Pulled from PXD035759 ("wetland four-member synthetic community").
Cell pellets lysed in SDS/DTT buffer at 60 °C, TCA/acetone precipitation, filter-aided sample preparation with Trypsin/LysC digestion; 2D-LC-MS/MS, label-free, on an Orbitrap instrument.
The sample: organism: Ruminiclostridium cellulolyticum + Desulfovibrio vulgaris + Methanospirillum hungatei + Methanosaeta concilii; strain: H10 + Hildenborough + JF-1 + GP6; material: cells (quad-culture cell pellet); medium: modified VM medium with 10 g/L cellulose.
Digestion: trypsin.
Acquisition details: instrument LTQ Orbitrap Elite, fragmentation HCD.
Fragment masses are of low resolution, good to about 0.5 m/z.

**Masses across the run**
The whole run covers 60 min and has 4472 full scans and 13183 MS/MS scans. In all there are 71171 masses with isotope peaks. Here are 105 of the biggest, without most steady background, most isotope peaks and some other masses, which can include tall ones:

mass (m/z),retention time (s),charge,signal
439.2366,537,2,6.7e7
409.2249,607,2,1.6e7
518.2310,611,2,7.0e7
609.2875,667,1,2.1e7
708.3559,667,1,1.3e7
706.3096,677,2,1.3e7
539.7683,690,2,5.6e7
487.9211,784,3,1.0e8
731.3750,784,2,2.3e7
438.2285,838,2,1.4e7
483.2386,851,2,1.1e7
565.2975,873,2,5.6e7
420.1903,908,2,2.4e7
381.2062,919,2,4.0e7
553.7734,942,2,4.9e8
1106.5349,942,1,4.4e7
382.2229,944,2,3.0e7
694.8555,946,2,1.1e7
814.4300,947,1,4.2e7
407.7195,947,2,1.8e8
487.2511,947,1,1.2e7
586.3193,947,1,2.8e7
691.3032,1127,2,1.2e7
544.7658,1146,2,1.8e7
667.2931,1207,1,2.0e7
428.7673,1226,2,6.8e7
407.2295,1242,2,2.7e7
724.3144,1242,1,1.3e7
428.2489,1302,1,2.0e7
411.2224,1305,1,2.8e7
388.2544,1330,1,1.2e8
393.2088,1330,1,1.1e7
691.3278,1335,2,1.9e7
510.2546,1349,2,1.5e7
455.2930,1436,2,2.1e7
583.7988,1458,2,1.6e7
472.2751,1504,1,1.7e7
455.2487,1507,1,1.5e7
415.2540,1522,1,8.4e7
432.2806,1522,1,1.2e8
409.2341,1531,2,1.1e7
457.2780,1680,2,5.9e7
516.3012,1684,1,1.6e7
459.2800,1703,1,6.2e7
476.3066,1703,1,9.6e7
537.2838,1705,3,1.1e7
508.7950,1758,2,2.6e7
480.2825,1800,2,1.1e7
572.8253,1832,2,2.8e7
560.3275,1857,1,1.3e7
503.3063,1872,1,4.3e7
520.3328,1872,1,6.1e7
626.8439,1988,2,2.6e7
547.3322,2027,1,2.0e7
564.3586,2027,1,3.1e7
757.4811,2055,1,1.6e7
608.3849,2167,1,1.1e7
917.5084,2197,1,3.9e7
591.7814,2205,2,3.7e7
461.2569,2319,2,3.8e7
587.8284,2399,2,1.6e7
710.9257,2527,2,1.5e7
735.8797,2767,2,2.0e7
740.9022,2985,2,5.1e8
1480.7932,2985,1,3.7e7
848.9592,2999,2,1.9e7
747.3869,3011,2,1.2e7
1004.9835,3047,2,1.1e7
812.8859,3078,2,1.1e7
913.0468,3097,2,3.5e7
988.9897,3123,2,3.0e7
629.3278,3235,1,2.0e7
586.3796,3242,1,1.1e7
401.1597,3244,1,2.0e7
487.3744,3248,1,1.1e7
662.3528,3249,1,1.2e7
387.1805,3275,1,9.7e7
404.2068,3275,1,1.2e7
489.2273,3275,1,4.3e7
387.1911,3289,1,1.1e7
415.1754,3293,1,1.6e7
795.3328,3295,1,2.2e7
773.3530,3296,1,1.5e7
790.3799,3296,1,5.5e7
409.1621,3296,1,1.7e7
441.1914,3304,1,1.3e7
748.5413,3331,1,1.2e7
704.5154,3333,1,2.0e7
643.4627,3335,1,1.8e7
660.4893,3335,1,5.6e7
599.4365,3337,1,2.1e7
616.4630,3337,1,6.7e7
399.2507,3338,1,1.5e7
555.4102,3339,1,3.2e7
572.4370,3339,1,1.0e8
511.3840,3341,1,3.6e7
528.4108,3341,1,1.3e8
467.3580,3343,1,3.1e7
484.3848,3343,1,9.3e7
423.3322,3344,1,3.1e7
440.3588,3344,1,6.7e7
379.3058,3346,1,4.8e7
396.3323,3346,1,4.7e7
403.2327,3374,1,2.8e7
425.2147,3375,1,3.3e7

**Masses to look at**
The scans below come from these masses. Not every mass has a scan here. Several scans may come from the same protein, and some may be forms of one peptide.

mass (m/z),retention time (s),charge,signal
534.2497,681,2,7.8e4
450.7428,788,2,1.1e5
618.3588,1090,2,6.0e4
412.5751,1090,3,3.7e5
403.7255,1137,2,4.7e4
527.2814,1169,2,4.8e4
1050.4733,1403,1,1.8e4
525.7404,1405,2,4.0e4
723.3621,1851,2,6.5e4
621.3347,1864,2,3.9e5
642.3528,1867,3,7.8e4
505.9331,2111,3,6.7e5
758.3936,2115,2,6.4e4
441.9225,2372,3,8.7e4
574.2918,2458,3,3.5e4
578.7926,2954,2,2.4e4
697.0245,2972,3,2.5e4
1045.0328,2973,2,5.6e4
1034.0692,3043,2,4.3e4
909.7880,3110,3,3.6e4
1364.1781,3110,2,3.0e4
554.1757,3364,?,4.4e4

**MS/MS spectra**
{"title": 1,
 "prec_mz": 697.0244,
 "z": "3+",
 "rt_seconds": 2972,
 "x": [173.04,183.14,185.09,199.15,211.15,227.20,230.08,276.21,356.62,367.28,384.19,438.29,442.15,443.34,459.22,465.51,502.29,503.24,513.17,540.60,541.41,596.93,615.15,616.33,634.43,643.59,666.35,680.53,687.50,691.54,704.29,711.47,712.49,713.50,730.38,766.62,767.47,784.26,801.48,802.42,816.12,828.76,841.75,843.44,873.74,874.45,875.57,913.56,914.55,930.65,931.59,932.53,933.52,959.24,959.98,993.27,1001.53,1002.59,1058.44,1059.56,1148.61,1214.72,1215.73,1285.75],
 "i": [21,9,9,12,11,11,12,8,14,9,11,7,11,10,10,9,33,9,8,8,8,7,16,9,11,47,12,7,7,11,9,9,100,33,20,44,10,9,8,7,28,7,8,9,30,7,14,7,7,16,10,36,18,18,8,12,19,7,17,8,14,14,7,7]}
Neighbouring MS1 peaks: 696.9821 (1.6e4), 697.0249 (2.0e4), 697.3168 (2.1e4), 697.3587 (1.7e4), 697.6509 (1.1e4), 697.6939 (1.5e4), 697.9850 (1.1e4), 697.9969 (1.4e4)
Best hit: ILTDPFNEQVGYPLPETR [very strong]
Annotation: 199.15: a2 | 227.20: b2 | 276.21: y2 | 438.29: y7²⁺ | 502.29: y4 | 503.24: y4 13C | 680.53: b12-H2O²⁺ | 687.50: b6 | 712.49: y6 | 713.50: y6 13C | 766.62: y13-H2O²⁺ | 801.48: b7 | 875.57: y7 | 913.56: b8-NH3 | 914.55: y8-H2O | 930.65: b8 | 931.59: b8 13C | 932.53: y8 | 933.52: y8 13C | 1058.44: b9 | 1059.56: b9 13C | 1214.72: b11 | 1215.73: b11 13C

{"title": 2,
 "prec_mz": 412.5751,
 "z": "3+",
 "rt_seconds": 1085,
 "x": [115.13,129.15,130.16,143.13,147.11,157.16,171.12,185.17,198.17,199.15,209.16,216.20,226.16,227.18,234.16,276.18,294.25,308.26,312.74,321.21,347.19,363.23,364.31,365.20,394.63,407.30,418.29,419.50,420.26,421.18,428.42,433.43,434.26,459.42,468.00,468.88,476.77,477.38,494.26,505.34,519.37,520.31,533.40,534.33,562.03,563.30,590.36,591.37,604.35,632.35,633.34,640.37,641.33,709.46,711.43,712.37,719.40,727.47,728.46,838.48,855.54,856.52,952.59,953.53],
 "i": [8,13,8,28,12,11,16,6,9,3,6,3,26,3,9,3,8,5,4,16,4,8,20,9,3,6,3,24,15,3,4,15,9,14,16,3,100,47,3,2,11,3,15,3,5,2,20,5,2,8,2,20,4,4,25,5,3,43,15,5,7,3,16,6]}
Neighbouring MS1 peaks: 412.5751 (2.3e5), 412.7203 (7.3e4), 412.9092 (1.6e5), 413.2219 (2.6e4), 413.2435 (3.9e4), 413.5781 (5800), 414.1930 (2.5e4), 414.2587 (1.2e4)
Best hit: IGIPQHAVVSSK [very strong]
Annotation: 129.15: y1-H2O | 143.13: a2 | 147.11: y1 | 171.12: b2 | 216.20: y2-H2O | 234.16: y2 | 321.21: y3 | 363.23: b4-H2O | 364.31: y7²⁺ | 419.50: y8-H2O²⁺ | 420.26: y4 | 421.18: y4 13C | 428.42: y8²⁺ | 468.00: y9-H2O²⁺ | 476.77: y9²⁺ | 519.37: y5 | 520.31: y5 13C | 533.40: y10²⁺ | 562.03: y11²⁺ | 590.36: y6 | 591.37: y6 13C | 709.46: y7-H2O | 727.47: y7 | 728.46: y7 13C | 838.48: y8-NH3 | 855.54: y8 | 856.52: y8 13C | 952.59: y9 | 953.53: y9 13C

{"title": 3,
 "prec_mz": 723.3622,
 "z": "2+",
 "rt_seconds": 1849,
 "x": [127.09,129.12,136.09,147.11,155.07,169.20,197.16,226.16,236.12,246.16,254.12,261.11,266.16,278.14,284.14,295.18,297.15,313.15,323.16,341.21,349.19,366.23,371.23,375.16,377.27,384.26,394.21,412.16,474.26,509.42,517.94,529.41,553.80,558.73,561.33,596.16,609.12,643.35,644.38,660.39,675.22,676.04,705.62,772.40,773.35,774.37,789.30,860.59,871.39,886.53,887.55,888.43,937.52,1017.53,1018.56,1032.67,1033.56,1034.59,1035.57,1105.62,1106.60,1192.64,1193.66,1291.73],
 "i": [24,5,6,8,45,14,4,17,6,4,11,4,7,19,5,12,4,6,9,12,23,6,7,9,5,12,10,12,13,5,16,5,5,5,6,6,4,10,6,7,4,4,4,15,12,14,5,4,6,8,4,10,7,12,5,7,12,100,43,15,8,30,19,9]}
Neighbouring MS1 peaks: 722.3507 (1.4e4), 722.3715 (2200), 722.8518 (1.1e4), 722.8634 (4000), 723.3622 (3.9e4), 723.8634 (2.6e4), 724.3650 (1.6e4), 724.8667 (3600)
Best hit: GPVSAPYNWNNVK [very strong]
Annotation: 127.09: a2 | 129.12: y1-H2O | 136.09: immonium Y | 147.11: y1 | 155.07: b2 | 226.16: a3 | 236.12: b3-H2O | 246.16: y2 | 254.12: b3 | 313.15: a4 | 323.16: b4-H2O | 341.21: b4 | 384.26: a5 | 394.21: b5-H2O | 412.16: b5 | 474.26: y4 | 509.42: b6 | 517.94: y8²⁺ | 643.35: y5-NH3 | 660.39: y5 | 774.37: y6 | 937.52: y7 | 1017.53: y8-NH3 | 1018.56: y8-NH3 13C | 1034.59: y8 | 1035.57: y8 13C | 1105.62: y9 | 1106.60: y9 13C | 1192.64: y10 | 1193.66: y10 13C | 1291.73: y11

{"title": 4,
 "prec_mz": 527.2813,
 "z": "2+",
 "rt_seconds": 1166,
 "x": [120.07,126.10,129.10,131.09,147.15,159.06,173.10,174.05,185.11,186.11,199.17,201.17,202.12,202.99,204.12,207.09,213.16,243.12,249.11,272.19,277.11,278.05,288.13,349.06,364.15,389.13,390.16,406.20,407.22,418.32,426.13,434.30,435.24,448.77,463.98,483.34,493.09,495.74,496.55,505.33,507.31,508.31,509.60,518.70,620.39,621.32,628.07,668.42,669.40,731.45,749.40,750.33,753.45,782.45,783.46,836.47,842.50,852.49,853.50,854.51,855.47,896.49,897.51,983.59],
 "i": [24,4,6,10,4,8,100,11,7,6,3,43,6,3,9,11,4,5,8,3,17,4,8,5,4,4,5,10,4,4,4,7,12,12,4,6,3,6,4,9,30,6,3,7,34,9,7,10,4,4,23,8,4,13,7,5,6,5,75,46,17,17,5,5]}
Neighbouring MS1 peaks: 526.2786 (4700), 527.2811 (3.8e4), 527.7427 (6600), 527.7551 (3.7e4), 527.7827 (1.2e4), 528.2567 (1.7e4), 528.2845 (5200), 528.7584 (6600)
Best hit: TVANYASSLK [very strong]
Annotation: 129.10: y1-H2O | 147.15: y1 | 173.10: a2 | 201.17: b2 | 243.12: y2-NH3 | 272.19: b3 | 434.30: y4 | 505.33: y5 | 620.39: b6 | 621.32: b6 13C | 668.42: y6 | 669.40: y6 13C | 782.45: y7 | 783.46: y7 13C | 836.47: y8-NH3 | 853.50: y8 | 854.51: y8 13C

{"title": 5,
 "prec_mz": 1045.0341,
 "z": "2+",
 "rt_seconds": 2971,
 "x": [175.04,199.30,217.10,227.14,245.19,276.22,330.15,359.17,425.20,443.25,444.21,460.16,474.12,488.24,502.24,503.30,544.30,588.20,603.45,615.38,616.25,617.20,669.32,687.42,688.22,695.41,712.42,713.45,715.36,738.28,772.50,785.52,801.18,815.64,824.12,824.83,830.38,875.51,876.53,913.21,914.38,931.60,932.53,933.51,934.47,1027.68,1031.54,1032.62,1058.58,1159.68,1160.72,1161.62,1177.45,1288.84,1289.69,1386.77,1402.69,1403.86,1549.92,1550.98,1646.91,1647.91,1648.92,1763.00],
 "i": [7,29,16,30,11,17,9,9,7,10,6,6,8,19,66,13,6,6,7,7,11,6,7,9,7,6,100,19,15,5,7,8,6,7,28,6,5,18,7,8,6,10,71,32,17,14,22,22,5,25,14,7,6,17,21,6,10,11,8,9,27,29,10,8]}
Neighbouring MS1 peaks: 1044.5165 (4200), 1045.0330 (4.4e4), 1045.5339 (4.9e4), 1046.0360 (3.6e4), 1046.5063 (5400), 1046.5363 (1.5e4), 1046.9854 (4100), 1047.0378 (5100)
The same neutral mass as scan 1, at another charge and at about the same time. The peaks in common include scan 1's b2, b6, b9, y2, y4, y6, y7 and y8.
Best hit: ILTDPFNEQVGYPLPETR [very strong]
Annotation: 175.04: y1 | 199.30: a2 | 227.14: b2 | 276.22: y2 | 425.20: b4-H2O | 443.25: b4 | 502.24: y4 | 503.30: y4 13C | 615.38: y5 | 669.32: b6-H2O | 687.42: b6 | 695.41: y6-NH3 | 712.42: y6 | 713.45: y6 13C | 824.12: y14²⁺ | 875.51: y7 | 876.53: y7 13C | 932.53: y8 | 933.51: y8 13C | 1031.54: y9 | 1058.58: b9 | 1159.68: y10 | 1160.72: y10 13C | 1288.84: y11 | 1402.69: y12 | 1549.92: y13 | 1550.98: y13 13C | 1646.91: y14 | 1647.91: y14 13C

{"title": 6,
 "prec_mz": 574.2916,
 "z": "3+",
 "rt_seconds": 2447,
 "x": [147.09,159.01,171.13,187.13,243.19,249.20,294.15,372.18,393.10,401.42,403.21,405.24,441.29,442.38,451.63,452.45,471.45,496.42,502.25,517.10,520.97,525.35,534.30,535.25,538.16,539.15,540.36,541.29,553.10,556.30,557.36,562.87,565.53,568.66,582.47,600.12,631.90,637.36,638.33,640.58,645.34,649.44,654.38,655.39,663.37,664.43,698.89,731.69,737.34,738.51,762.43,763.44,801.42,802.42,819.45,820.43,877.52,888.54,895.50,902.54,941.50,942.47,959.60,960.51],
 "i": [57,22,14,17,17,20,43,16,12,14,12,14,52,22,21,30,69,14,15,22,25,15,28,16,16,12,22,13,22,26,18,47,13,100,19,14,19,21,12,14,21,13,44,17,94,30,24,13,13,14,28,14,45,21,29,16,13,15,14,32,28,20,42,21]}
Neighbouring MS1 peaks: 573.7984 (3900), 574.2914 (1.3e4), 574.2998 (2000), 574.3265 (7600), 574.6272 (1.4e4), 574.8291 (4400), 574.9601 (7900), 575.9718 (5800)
Best hit: KYIEEVGTM(+15.99)NVFFK [very strong]
Annotation: 147.09: y1 | 294.15: y2 | 401.42: y6²⁺ or b7-H2O²⁺ | 405.24: b3 | 441.29: y3 | 471.45: y8-H2O²⁺ | 534.30: b4 or b9²⁺ | 540.36: y4 | 568.66: parent-H2O³⁺ | 582.47: b10-H2O²⁺ | 637.36: y5-NH3 | 645.34: b5-H2O | 654.38: y5 | 655.39: y5 13C | 663.37: b5 | 664.43: b5 13C | 762.43: b6 | 763.44: b6 13C | 801.42: y6 | 802.42: y6 13C | 819.45: b7 | 820.43: b7 13C | 902.54: y7 | 959.60: y8 | 960.51: y8 13C

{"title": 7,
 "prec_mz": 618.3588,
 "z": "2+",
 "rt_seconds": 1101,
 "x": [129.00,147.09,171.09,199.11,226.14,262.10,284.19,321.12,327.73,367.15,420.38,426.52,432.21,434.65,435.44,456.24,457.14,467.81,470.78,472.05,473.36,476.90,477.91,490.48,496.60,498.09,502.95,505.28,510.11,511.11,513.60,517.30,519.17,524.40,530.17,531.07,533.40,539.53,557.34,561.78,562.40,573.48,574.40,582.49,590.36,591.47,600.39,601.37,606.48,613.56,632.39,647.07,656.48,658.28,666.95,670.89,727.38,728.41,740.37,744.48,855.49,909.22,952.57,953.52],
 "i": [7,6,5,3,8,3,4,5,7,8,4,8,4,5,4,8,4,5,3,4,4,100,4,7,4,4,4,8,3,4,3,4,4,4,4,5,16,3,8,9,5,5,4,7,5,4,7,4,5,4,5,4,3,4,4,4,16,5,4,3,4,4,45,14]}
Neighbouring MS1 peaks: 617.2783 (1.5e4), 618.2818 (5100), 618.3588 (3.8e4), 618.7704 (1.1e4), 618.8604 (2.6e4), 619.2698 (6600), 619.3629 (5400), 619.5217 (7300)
Same neutral mass as scan 2, in a different charge state and at about the same time. The peaks in common include that scan's y3, y6, y7, y8, y9, y9²⁺, y10²⁺ and y11²⁺.
Best hit: IGIPQHAVVSSK [very strong]
Annotation: 147.09: y1 | 171.09: b2 | 284.19: b3 | 321.12: y3 | 476.90: y9²⁺ | 533.40: y10²⁺ | 561.78: y11²⁺ | 590.36: y6 | 727.38: y7 | 728.41: y7 13C | 855.49: y8 | 952.57: y9 | 953.52: y9 13C

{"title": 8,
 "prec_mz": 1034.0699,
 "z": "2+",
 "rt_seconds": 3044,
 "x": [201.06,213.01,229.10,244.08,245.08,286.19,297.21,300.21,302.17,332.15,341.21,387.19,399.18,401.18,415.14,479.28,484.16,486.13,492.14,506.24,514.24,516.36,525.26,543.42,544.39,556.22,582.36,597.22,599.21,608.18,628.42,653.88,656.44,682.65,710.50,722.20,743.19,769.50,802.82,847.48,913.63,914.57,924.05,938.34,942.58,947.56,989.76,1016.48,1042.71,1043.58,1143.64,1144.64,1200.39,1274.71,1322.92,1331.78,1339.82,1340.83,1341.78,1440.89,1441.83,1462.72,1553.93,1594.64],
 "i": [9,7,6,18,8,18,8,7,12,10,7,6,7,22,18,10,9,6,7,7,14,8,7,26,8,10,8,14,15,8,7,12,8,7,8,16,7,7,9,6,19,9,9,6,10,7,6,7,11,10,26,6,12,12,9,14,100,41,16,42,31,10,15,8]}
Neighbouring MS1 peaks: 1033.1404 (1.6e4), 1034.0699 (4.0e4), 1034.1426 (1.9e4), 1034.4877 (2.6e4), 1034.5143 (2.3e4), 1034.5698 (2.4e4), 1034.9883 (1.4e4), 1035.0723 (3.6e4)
Best hit: IDGEVITPSLEGSILPGITR [very strong]
Annotation: 201.06: a2 | 229.10: b2 | 286.19: b3 | 387.19: a4 | 415.14: b4 | 514.24: b5 | 525.26: y5-H2O | 543.42: y5 | 544.39: y5 13C | 656.44: y6 | 710.50: b7-H2O | 769.50: y7 | 913.63: y9 | 914.57: y9 13C | 1042.71: y10 | 1339.82: y13 | 1340.83: y13 13C | 1440.89: y14 | 1441.83: y14 13C | 1553.93: y15

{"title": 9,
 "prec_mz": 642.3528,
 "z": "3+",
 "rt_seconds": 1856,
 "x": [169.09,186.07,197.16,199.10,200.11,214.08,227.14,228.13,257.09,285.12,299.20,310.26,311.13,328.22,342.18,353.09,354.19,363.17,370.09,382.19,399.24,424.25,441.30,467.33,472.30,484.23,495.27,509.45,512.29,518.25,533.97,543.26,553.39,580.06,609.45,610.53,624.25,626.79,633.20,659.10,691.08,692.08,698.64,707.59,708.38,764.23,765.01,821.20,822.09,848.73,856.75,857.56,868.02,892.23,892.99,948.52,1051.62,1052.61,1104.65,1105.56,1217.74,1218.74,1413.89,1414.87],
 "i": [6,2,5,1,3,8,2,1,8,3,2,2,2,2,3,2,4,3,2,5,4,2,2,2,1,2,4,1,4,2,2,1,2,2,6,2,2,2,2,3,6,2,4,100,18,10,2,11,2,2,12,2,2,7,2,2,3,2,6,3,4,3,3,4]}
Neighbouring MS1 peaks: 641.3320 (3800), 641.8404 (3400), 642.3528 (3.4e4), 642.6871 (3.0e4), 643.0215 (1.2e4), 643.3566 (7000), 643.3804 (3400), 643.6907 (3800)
Best hit: AAAANIPVIGVNTRVDSEK [very strong]
Annotation: 186.07: a3 | 214.08: b3 | 285.12: b4 | 363.17: y3 | 382.19: b5-NH3 | 399.24: b5 | 495.27: b6-NH3 | 512.29: b6 | 659.10: y12²⁺ | 707.59: y13²⁺ | 764.23: y14²⁺ | 821.20: y15²⁺ | 856.75: y16²⁺ | 892.23: y17²⁺ | 948.52: y8 | 1104.65: y10 | 1105.56: y10 13C | 1217.74: y11 | 1218.74: y11 13C | 1413.89: y13

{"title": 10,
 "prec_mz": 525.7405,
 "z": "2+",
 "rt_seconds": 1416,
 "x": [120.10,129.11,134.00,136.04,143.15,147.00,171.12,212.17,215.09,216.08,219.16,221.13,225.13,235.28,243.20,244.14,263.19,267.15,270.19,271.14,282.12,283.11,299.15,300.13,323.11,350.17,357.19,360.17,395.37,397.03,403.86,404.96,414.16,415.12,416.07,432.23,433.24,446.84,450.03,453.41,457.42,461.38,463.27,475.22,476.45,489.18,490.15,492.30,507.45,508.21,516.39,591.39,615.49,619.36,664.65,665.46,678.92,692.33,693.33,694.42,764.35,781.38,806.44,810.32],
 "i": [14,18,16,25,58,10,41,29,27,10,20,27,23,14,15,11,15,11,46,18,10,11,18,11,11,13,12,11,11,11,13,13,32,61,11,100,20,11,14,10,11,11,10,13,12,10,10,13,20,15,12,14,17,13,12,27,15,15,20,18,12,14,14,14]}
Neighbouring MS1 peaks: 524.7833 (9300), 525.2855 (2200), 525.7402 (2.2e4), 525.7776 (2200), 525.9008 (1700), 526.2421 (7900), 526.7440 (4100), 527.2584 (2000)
Best hit: GIVYGEPNSD [very strong]
Annotation: 134.00: y1 | 136.04: immonium Y | 143.15: a2 | 171.12: b2 | 221.13: y2 | 270.19: b3 | 414.16: y4-H2O | 415.12: y4-NH3 or b4-H2O | 432.23: y4 | 433.24: b4 | 619.36: b6 | 781.38: y7

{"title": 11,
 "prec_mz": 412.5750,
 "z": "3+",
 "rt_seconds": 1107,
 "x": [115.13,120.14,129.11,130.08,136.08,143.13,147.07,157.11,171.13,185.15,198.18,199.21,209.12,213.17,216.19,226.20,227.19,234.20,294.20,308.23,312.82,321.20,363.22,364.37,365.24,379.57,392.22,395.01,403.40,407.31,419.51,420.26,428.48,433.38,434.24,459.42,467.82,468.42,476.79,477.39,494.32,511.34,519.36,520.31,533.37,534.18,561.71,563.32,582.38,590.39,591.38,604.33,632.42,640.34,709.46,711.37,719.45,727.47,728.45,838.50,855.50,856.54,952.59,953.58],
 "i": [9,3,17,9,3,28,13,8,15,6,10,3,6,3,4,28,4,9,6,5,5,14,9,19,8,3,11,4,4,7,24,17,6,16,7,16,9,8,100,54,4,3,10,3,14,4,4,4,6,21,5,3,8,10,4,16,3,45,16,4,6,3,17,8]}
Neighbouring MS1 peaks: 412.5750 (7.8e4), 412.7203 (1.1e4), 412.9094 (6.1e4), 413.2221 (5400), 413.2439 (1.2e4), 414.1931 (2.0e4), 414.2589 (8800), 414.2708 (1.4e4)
Same neutral mass as scan 7, in a different charge state and at about the same time. The peaks in common include scan 7's y1, y3, y6, y7, y8, y9, y9²⁺ and y10²⁺.
Best hit: IGIPQHAVVSSK [very strong]
Annotation: 129.11: y1-H2O | 143.13: a2 | 147.07: y1 | 171.13: b2 | 216.19: y2-H2O | 234.20: y2 | 321.20: y3 | 363.22: b4-H2O | 364.37: y7²⁺ | 419.51: y8-H2O²⁺ | 420.26: y4 | 428.48: y8²⁺ | 467.82: y9-H2O²⁺ | 476.79: y9²⁺ | 519.36: y5 | 520.31: y5 13C | 533.37: y10²⁺ | 590.39: y6 | 591.38: y6 13C | 709.46: y7-H2O | 727.47: y7 | 728.45: y7 13C | 838.50: y8-NH3 | 855.50: y8 | 856.54: y8 13C | 952.59: y9 | 953.58: y9 13C

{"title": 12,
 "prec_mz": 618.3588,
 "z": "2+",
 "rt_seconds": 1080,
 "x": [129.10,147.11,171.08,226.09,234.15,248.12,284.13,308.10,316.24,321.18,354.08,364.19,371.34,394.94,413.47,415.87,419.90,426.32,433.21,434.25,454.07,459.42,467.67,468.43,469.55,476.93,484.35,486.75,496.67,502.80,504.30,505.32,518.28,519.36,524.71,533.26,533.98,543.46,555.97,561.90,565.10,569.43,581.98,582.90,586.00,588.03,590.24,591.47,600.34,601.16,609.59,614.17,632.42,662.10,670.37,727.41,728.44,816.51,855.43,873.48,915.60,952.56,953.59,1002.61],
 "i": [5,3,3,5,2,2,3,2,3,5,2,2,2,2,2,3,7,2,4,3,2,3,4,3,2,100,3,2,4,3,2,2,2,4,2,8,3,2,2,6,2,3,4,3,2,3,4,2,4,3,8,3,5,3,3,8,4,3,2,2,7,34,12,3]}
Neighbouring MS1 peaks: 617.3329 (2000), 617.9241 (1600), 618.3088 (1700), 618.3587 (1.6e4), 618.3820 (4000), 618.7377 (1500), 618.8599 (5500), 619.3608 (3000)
The same precursor as scan 7 and at about the same time. Recurring here: that scan's b2, b3, y1, y3, y7, y8, y9 and y9²⁺.
Best hit: IGIPQHAVVSSK [very strong]
Annotation: 129.10: y1-H2O | 147.11: y1 | 171.08: b2 | 234.15: y2 | 284.13: b3 | 321.18: y3 | 476.93: y9²⁺ | 519.36: y5 | 727.41: y7 | 728.44: y7 13C | 816.51: b8 | 855.43: y8 | 915.60: b9 | 952.56: y9 | 953.59: y9 13C | 1002.61: b10

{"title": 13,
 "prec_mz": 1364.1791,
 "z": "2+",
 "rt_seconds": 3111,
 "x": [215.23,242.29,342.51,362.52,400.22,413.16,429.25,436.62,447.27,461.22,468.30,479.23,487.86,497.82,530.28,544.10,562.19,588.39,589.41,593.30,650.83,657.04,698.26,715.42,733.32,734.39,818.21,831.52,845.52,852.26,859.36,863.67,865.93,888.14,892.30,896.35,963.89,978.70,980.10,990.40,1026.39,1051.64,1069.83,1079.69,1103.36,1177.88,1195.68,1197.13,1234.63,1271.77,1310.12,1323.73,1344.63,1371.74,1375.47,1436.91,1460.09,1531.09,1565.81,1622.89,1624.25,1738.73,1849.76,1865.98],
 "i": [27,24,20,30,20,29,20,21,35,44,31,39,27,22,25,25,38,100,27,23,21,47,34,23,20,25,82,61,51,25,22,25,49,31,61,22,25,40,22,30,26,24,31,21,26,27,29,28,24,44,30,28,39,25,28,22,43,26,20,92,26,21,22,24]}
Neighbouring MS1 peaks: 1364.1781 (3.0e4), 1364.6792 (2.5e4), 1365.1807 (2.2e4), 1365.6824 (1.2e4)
Best hit: VYDTITGIQNGELEDTFGWTQIVK [strong]
Annotation: 461.22: b4-H2O | 479.23: b4 | 588.39: y5 | 589.41: y5 13C | 831.52: y7 | 845.52: b8-H2O | 863.67: b8 | 978.70: y8 | 1079.69: y9 | 1323.73: y11 | 1436.91: y12 | 1565.81: y13 | 1622.89: y14

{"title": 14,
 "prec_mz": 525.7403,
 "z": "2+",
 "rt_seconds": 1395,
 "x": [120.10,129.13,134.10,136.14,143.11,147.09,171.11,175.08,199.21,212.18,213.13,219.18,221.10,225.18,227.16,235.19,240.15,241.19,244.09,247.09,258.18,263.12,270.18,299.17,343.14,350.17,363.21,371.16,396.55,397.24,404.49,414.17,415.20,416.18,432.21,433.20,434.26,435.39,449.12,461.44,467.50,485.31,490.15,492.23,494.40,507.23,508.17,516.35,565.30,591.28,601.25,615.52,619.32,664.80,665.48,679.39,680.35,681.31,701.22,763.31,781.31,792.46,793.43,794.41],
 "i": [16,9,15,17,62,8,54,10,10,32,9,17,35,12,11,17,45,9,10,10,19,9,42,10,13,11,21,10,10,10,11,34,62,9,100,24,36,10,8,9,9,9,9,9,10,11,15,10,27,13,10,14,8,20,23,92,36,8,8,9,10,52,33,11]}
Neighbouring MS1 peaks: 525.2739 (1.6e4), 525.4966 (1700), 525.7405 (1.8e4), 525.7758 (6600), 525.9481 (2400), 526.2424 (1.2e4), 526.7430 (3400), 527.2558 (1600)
Same precursor as scan 10 and at about the same time. Recurring here: that scan's b2, b3, b6, y1, y2, y4 and y7.
Best hit: GIVYGEPNSD [very strong]
Annotation: 134.10: y1 | 136.14: immonium Y | 143.11: a2 | 171.11: b2 | 221.10: y2 | 270.18: b3 | 414.17: y4-H2O | 415.20: b4-H2O | 416.18: b4-H2O 13C | 432.21: y4 | 601.25: y6-NH3 or b6-H2O | 619.32: b6 | 763.31: y7-H2O | 781.31: y7

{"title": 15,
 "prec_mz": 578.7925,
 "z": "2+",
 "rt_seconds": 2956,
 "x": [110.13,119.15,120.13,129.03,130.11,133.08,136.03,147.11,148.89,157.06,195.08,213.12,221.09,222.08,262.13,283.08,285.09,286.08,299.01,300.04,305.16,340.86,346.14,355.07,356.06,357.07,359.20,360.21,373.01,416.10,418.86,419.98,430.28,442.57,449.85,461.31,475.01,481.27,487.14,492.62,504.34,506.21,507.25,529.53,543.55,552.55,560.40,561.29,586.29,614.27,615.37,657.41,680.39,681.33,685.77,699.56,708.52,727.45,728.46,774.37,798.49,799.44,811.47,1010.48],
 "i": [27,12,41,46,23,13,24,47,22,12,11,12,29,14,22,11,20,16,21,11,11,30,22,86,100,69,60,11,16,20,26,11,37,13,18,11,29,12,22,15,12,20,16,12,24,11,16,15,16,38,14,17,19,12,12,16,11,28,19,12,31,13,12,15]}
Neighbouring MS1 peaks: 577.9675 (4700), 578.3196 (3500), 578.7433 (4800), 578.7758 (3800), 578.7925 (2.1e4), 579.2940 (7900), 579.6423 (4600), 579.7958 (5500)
Best hit: unidentified

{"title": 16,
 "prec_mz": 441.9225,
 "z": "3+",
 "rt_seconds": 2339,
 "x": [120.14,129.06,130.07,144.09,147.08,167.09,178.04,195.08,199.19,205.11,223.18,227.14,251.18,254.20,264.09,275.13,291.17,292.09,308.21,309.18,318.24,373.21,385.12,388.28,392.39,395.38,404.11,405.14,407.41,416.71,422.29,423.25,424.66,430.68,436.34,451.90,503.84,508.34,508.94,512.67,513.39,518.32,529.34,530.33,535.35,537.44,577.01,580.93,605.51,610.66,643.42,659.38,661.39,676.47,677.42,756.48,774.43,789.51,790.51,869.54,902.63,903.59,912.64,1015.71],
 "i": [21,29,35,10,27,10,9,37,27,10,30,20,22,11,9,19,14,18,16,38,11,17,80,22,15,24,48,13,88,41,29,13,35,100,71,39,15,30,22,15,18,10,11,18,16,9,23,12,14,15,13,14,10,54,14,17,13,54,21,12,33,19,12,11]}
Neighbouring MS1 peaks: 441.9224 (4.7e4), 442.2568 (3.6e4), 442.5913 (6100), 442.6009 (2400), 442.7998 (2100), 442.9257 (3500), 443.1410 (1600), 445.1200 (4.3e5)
Best hit: NGHILLFRPEK [very strong]
Annotation: 120.14: immonium F | 144.09: a2 | 147.08: y1 | 291.17: b3-H2O | 309.18: b3 | 373.21: y3 | 385.12: y9³⁺ | 395.38: y6²⁺ | 404.11: y10³⁺ | 422.29: b4 | 436.34: parent-H2O³⁺ | 451.90: y7²⁺ | 508.34: y8²⁺ | 529.34: y4 | 535.35: b5 | 577.01: y9²⁺ | 605.51: y10²⁺ | 659.38: y5-NH3 | 676.47: y5 | 677.42: y5 13C | 789.51: y6 | 790.51: y6 13C | 902.63: y7 | 903.59: y7 13C | 1015.71: y8

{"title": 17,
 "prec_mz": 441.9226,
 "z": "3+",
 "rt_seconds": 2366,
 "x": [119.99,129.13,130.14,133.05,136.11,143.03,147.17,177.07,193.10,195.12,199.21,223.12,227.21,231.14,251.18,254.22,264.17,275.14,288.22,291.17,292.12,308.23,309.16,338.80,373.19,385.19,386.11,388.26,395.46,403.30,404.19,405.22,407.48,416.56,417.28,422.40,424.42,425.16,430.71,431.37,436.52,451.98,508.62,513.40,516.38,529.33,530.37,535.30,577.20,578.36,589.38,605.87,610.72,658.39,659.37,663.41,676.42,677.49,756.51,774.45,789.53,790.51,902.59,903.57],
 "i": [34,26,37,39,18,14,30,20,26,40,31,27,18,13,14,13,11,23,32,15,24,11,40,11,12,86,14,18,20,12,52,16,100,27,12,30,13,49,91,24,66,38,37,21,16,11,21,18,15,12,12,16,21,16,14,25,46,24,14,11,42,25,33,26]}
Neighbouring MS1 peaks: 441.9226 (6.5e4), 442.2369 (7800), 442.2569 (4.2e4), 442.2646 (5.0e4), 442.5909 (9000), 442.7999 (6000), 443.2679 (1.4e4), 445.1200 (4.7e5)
Same precursor as scan 16 and at about the same time. Shared peaks include that scan's y5, y6, y6²⁺, y7, y7²⁺, y8²⁺, y9²⁺ and y9³⁺.
Best hit: NGHILLFRPEK [very strong]
Annotation: 119.99: immonium F | 129.13: y1-H2O | 130.14: y1-NH3 | 147.17: y1 | 291.17: b3-H2O | 292.12: b3-NH3 | 309.16: b3 | 338.80: y5²⁺ | 373.19: y3 | 385.19: y9³⁺ | 395.46: y6²⁺ | 404.19: y10³⁺ or b4-H2O | 422.40: b4 | 451.98: y7²⁺ | 508.62: y8²⁺ | 529.33: y4 | 535.30: b5 | 577.20: y9²⁺ | 589.38: b10²⁺ | 676.42: y5 | 677.49: y5 13C | 789.53: y6 | 790.51: y6 13C | 902.59: y7

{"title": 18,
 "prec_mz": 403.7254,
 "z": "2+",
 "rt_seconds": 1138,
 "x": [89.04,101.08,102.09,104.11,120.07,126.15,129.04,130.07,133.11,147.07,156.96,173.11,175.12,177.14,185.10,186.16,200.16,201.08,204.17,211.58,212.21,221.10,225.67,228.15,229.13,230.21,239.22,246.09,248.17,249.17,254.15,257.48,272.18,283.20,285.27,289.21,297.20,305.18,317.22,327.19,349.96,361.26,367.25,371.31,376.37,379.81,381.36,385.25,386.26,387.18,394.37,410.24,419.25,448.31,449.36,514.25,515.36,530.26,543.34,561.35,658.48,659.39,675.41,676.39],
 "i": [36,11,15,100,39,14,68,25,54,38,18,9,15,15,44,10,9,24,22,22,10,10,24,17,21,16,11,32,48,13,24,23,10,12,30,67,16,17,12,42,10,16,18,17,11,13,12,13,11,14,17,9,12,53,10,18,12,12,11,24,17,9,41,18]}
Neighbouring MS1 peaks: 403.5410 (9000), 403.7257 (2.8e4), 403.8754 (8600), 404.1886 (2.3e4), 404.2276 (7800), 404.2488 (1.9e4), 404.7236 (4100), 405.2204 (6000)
Best hit: MNISITK [very strong]
Annotation: 129.04: y1-H2O | 147.07: y1 | 228.15: b2-H2O | 229.13: b2-NH3 | 246.09: b2 | 248.17: y2 | 361.26: y3 | 448.31: y4 | 449.36: y4 13C | 543.34: y5-H2O | 561.35: y5 | 675.41: y6 | 676.39: y6 13C

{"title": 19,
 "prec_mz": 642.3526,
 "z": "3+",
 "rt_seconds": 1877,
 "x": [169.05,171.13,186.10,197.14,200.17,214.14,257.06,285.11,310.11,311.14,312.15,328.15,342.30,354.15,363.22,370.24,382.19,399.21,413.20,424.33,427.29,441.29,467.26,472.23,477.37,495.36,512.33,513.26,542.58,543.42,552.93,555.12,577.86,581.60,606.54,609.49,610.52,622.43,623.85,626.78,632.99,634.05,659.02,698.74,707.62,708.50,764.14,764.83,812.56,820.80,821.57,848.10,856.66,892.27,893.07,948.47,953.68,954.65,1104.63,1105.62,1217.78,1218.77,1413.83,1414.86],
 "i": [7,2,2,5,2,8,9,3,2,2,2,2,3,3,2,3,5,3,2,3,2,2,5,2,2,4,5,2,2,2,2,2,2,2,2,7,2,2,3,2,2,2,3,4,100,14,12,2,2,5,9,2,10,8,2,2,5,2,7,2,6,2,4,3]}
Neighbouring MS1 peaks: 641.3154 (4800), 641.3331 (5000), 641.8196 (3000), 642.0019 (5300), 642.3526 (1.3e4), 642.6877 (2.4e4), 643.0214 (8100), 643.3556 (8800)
The same precursor as scan 9 and at about the same time. Recurring here: scan 9's y10, y11, y12²⁺, y13, y13²⁺, y14²⁺, y16²⁺ and y17²⁺.
Best hit: AAAANIPVIGVNTRVDSEK [very strong]
Annotation: 186.10: a3 | 214.14: b3 | 285.11: b4 | 363.22: y3 | 382.19: b5-NH3 | 399.21: b5 | 495.36: b6-NH3 | 512.33: b6 | 513.26: b6 13C | 659.02: y12²⁺ | 707.62: y13²⁺ | 764.14: y14²⁺ | 821.57: b9 | 856.66: y16²⁺ | 892.27: y17²⁺ | 948.47: y8 | 1104.63: y10 | 1105.62: y10 13C | 1217.78: y11 | 1218.77: y11 13C | 1413.83: y13 | 1414.86: y13 13C

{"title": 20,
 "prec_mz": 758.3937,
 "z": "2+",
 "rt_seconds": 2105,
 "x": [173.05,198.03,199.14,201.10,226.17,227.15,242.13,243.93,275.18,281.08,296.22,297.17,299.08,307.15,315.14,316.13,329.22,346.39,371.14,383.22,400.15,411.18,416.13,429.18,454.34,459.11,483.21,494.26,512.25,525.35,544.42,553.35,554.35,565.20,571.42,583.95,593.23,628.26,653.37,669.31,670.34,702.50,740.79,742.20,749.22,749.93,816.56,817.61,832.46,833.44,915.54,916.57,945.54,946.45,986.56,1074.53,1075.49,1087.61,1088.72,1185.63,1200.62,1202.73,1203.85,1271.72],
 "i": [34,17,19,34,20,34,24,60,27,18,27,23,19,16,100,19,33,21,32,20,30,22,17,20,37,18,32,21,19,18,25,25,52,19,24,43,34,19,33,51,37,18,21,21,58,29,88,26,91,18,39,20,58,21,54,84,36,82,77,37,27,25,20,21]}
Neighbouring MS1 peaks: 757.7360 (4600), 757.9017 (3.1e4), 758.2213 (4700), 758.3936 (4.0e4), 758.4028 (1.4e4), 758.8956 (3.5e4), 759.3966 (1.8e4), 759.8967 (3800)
Best hit: ISIQELYDAHAAGK [very strong]
Annotation: 173.05: a2 | 201.10: b2 | 275.18: y3 | 296.22: b3-H2O | 483.21: y5 | 553.35: b5-H2O | 554.35: y6 | 571.42: b5 | 669.31: y7 | 749.22: parent-H2O²⁺ | 832.46: y8 | 833.44: y8 13C | 945.54: y9 | 946.45: y9 13C | 1074.53: y10 | 1075.49: y10 13C | 1202.73: y11 | 1203.85: y11 13C

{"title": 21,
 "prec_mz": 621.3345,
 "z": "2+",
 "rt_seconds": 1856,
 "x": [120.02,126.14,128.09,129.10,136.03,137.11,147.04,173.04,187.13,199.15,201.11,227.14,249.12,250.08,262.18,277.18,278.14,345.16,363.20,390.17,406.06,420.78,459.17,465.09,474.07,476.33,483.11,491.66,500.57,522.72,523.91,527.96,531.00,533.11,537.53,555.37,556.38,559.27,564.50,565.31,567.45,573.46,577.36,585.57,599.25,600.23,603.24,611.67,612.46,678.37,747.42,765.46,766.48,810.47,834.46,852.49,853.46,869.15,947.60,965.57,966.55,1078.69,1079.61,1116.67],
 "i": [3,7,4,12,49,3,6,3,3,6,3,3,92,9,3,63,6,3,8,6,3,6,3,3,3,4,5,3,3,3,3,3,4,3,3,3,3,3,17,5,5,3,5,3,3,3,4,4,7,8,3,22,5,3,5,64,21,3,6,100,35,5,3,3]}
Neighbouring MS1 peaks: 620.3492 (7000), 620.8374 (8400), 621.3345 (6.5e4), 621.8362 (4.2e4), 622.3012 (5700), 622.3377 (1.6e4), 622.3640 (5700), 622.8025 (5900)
Best hit: YLLSSTTLTDK [very strong]
Annotation: 129.10: y1-H2O | 147.04: y1 | 249.12: a2 | 262.18: y2 | 277.18: b2 | 345.16: y3-H2O | 363.20: y3 | 476.33: y4 | 559.27: y5-H2O | 564.50: b5 | 565.31: b5 13C | 577.36: y5 | 678.37: y6 | 747.42: y7-H2O | 765.46: y7 | 766.48: b7 | 834.46: y8-H2O | 852.49: y8 | 853.46: y8 13C | 947.60: y9-H2O | 965.57: y9 | 966.55: y9 13C | 1078.69: y10 | 1079.61: y10 13C

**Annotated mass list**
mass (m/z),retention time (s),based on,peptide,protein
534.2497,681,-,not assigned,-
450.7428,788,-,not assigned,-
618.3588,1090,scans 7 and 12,IGIPQHAVVSSK,cellulase (B8I0I9)
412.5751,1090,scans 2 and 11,IGIPQHAVVSSK,cellulase (B8I0I9)
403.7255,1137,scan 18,MNISITK,Branched-chain-amino-acid aminotransferase (B8I382)
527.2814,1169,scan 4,TVANYASSLK,Branched-chain-amino-acid aminotransferase (B8I382)
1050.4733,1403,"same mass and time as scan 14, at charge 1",GIVYGEPNSD,cellulase (B8I0I9)
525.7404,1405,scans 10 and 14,GIVYGEPNSD,cellulase (B8I0I9)
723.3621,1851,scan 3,GPVSAPYNWNNVK,cellulase (B8I0I9)
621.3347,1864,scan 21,YLLSSTTLTDK,cellulase (B8I0I9)
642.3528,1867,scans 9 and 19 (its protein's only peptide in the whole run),AAAANIPVIGVNTRVDSEK,Periplasmic binding protein/LacI transcriptional regulator (B8I2K0) (rests on one peptide)
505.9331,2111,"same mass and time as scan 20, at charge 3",ISIQELYDAHAAGK,Branched-chain-amino-acid aminotransferase (B8I382)
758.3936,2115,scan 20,ISIQELYDAHAAGK,Branched-chain-amino-acid aminotransferase (B8I382)
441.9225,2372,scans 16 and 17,NGHILLFRPEK,Branched-chain-amino-acid aminotransferase (B8I382)
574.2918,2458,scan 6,KYIEEVGTM(+15.99)NVFFK,Branched-chain-amino-acid aminotransferase (B8I382)
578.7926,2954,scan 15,not assigned,-
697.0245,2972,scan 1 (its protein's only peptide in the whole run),ILTDPFNEQVGYPLPETR,Zn-dependent hydrolase of the beta-lactamase fold protein (B8HZV2) (rests on one peptide)
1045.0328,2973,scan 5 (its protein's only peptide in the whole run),ILTDPFNEQVGYPLPETR,Zn-dependent hydrolase of the beta-lactamase fold protein (B8HZV2) (rests on one peptide)
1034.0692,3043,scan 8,IDGEVITPSLEGSILPGITR,Branched-chain-amino-acid aminotransferase (B8I382)
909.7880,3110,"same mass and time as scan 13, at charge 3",VYDTITGIQNGELEDTFGWTQIVK,Branched-chain-amino-acid aminotransferase (B8I382)
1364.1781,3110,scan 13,VYDTITGIQNGELEDTFGWTQIVK,Branched-chain-amino-acid aminotransferase (B8I382)
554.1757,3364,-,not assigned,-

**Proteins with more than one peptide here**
- Scans 2, 3, 7, 10, 11, 12, 14 and 21: 4 peptides of cellulase (Ccel_1207, B8I0I9). These scans cover residues 32-44, 283-294, 796-805 and 831-841 of its 873 residues.
- Scans 4, 6, 8, 13, 16, 17, 18 and 20: 7 peptides of Branched-chain-amino-acid aminotransferase (Ccel_1877, B8I382). These scans cover residues 3-9, 80-90, 197-206, 228-261, 280-293 and 333-356 of its 356 residues.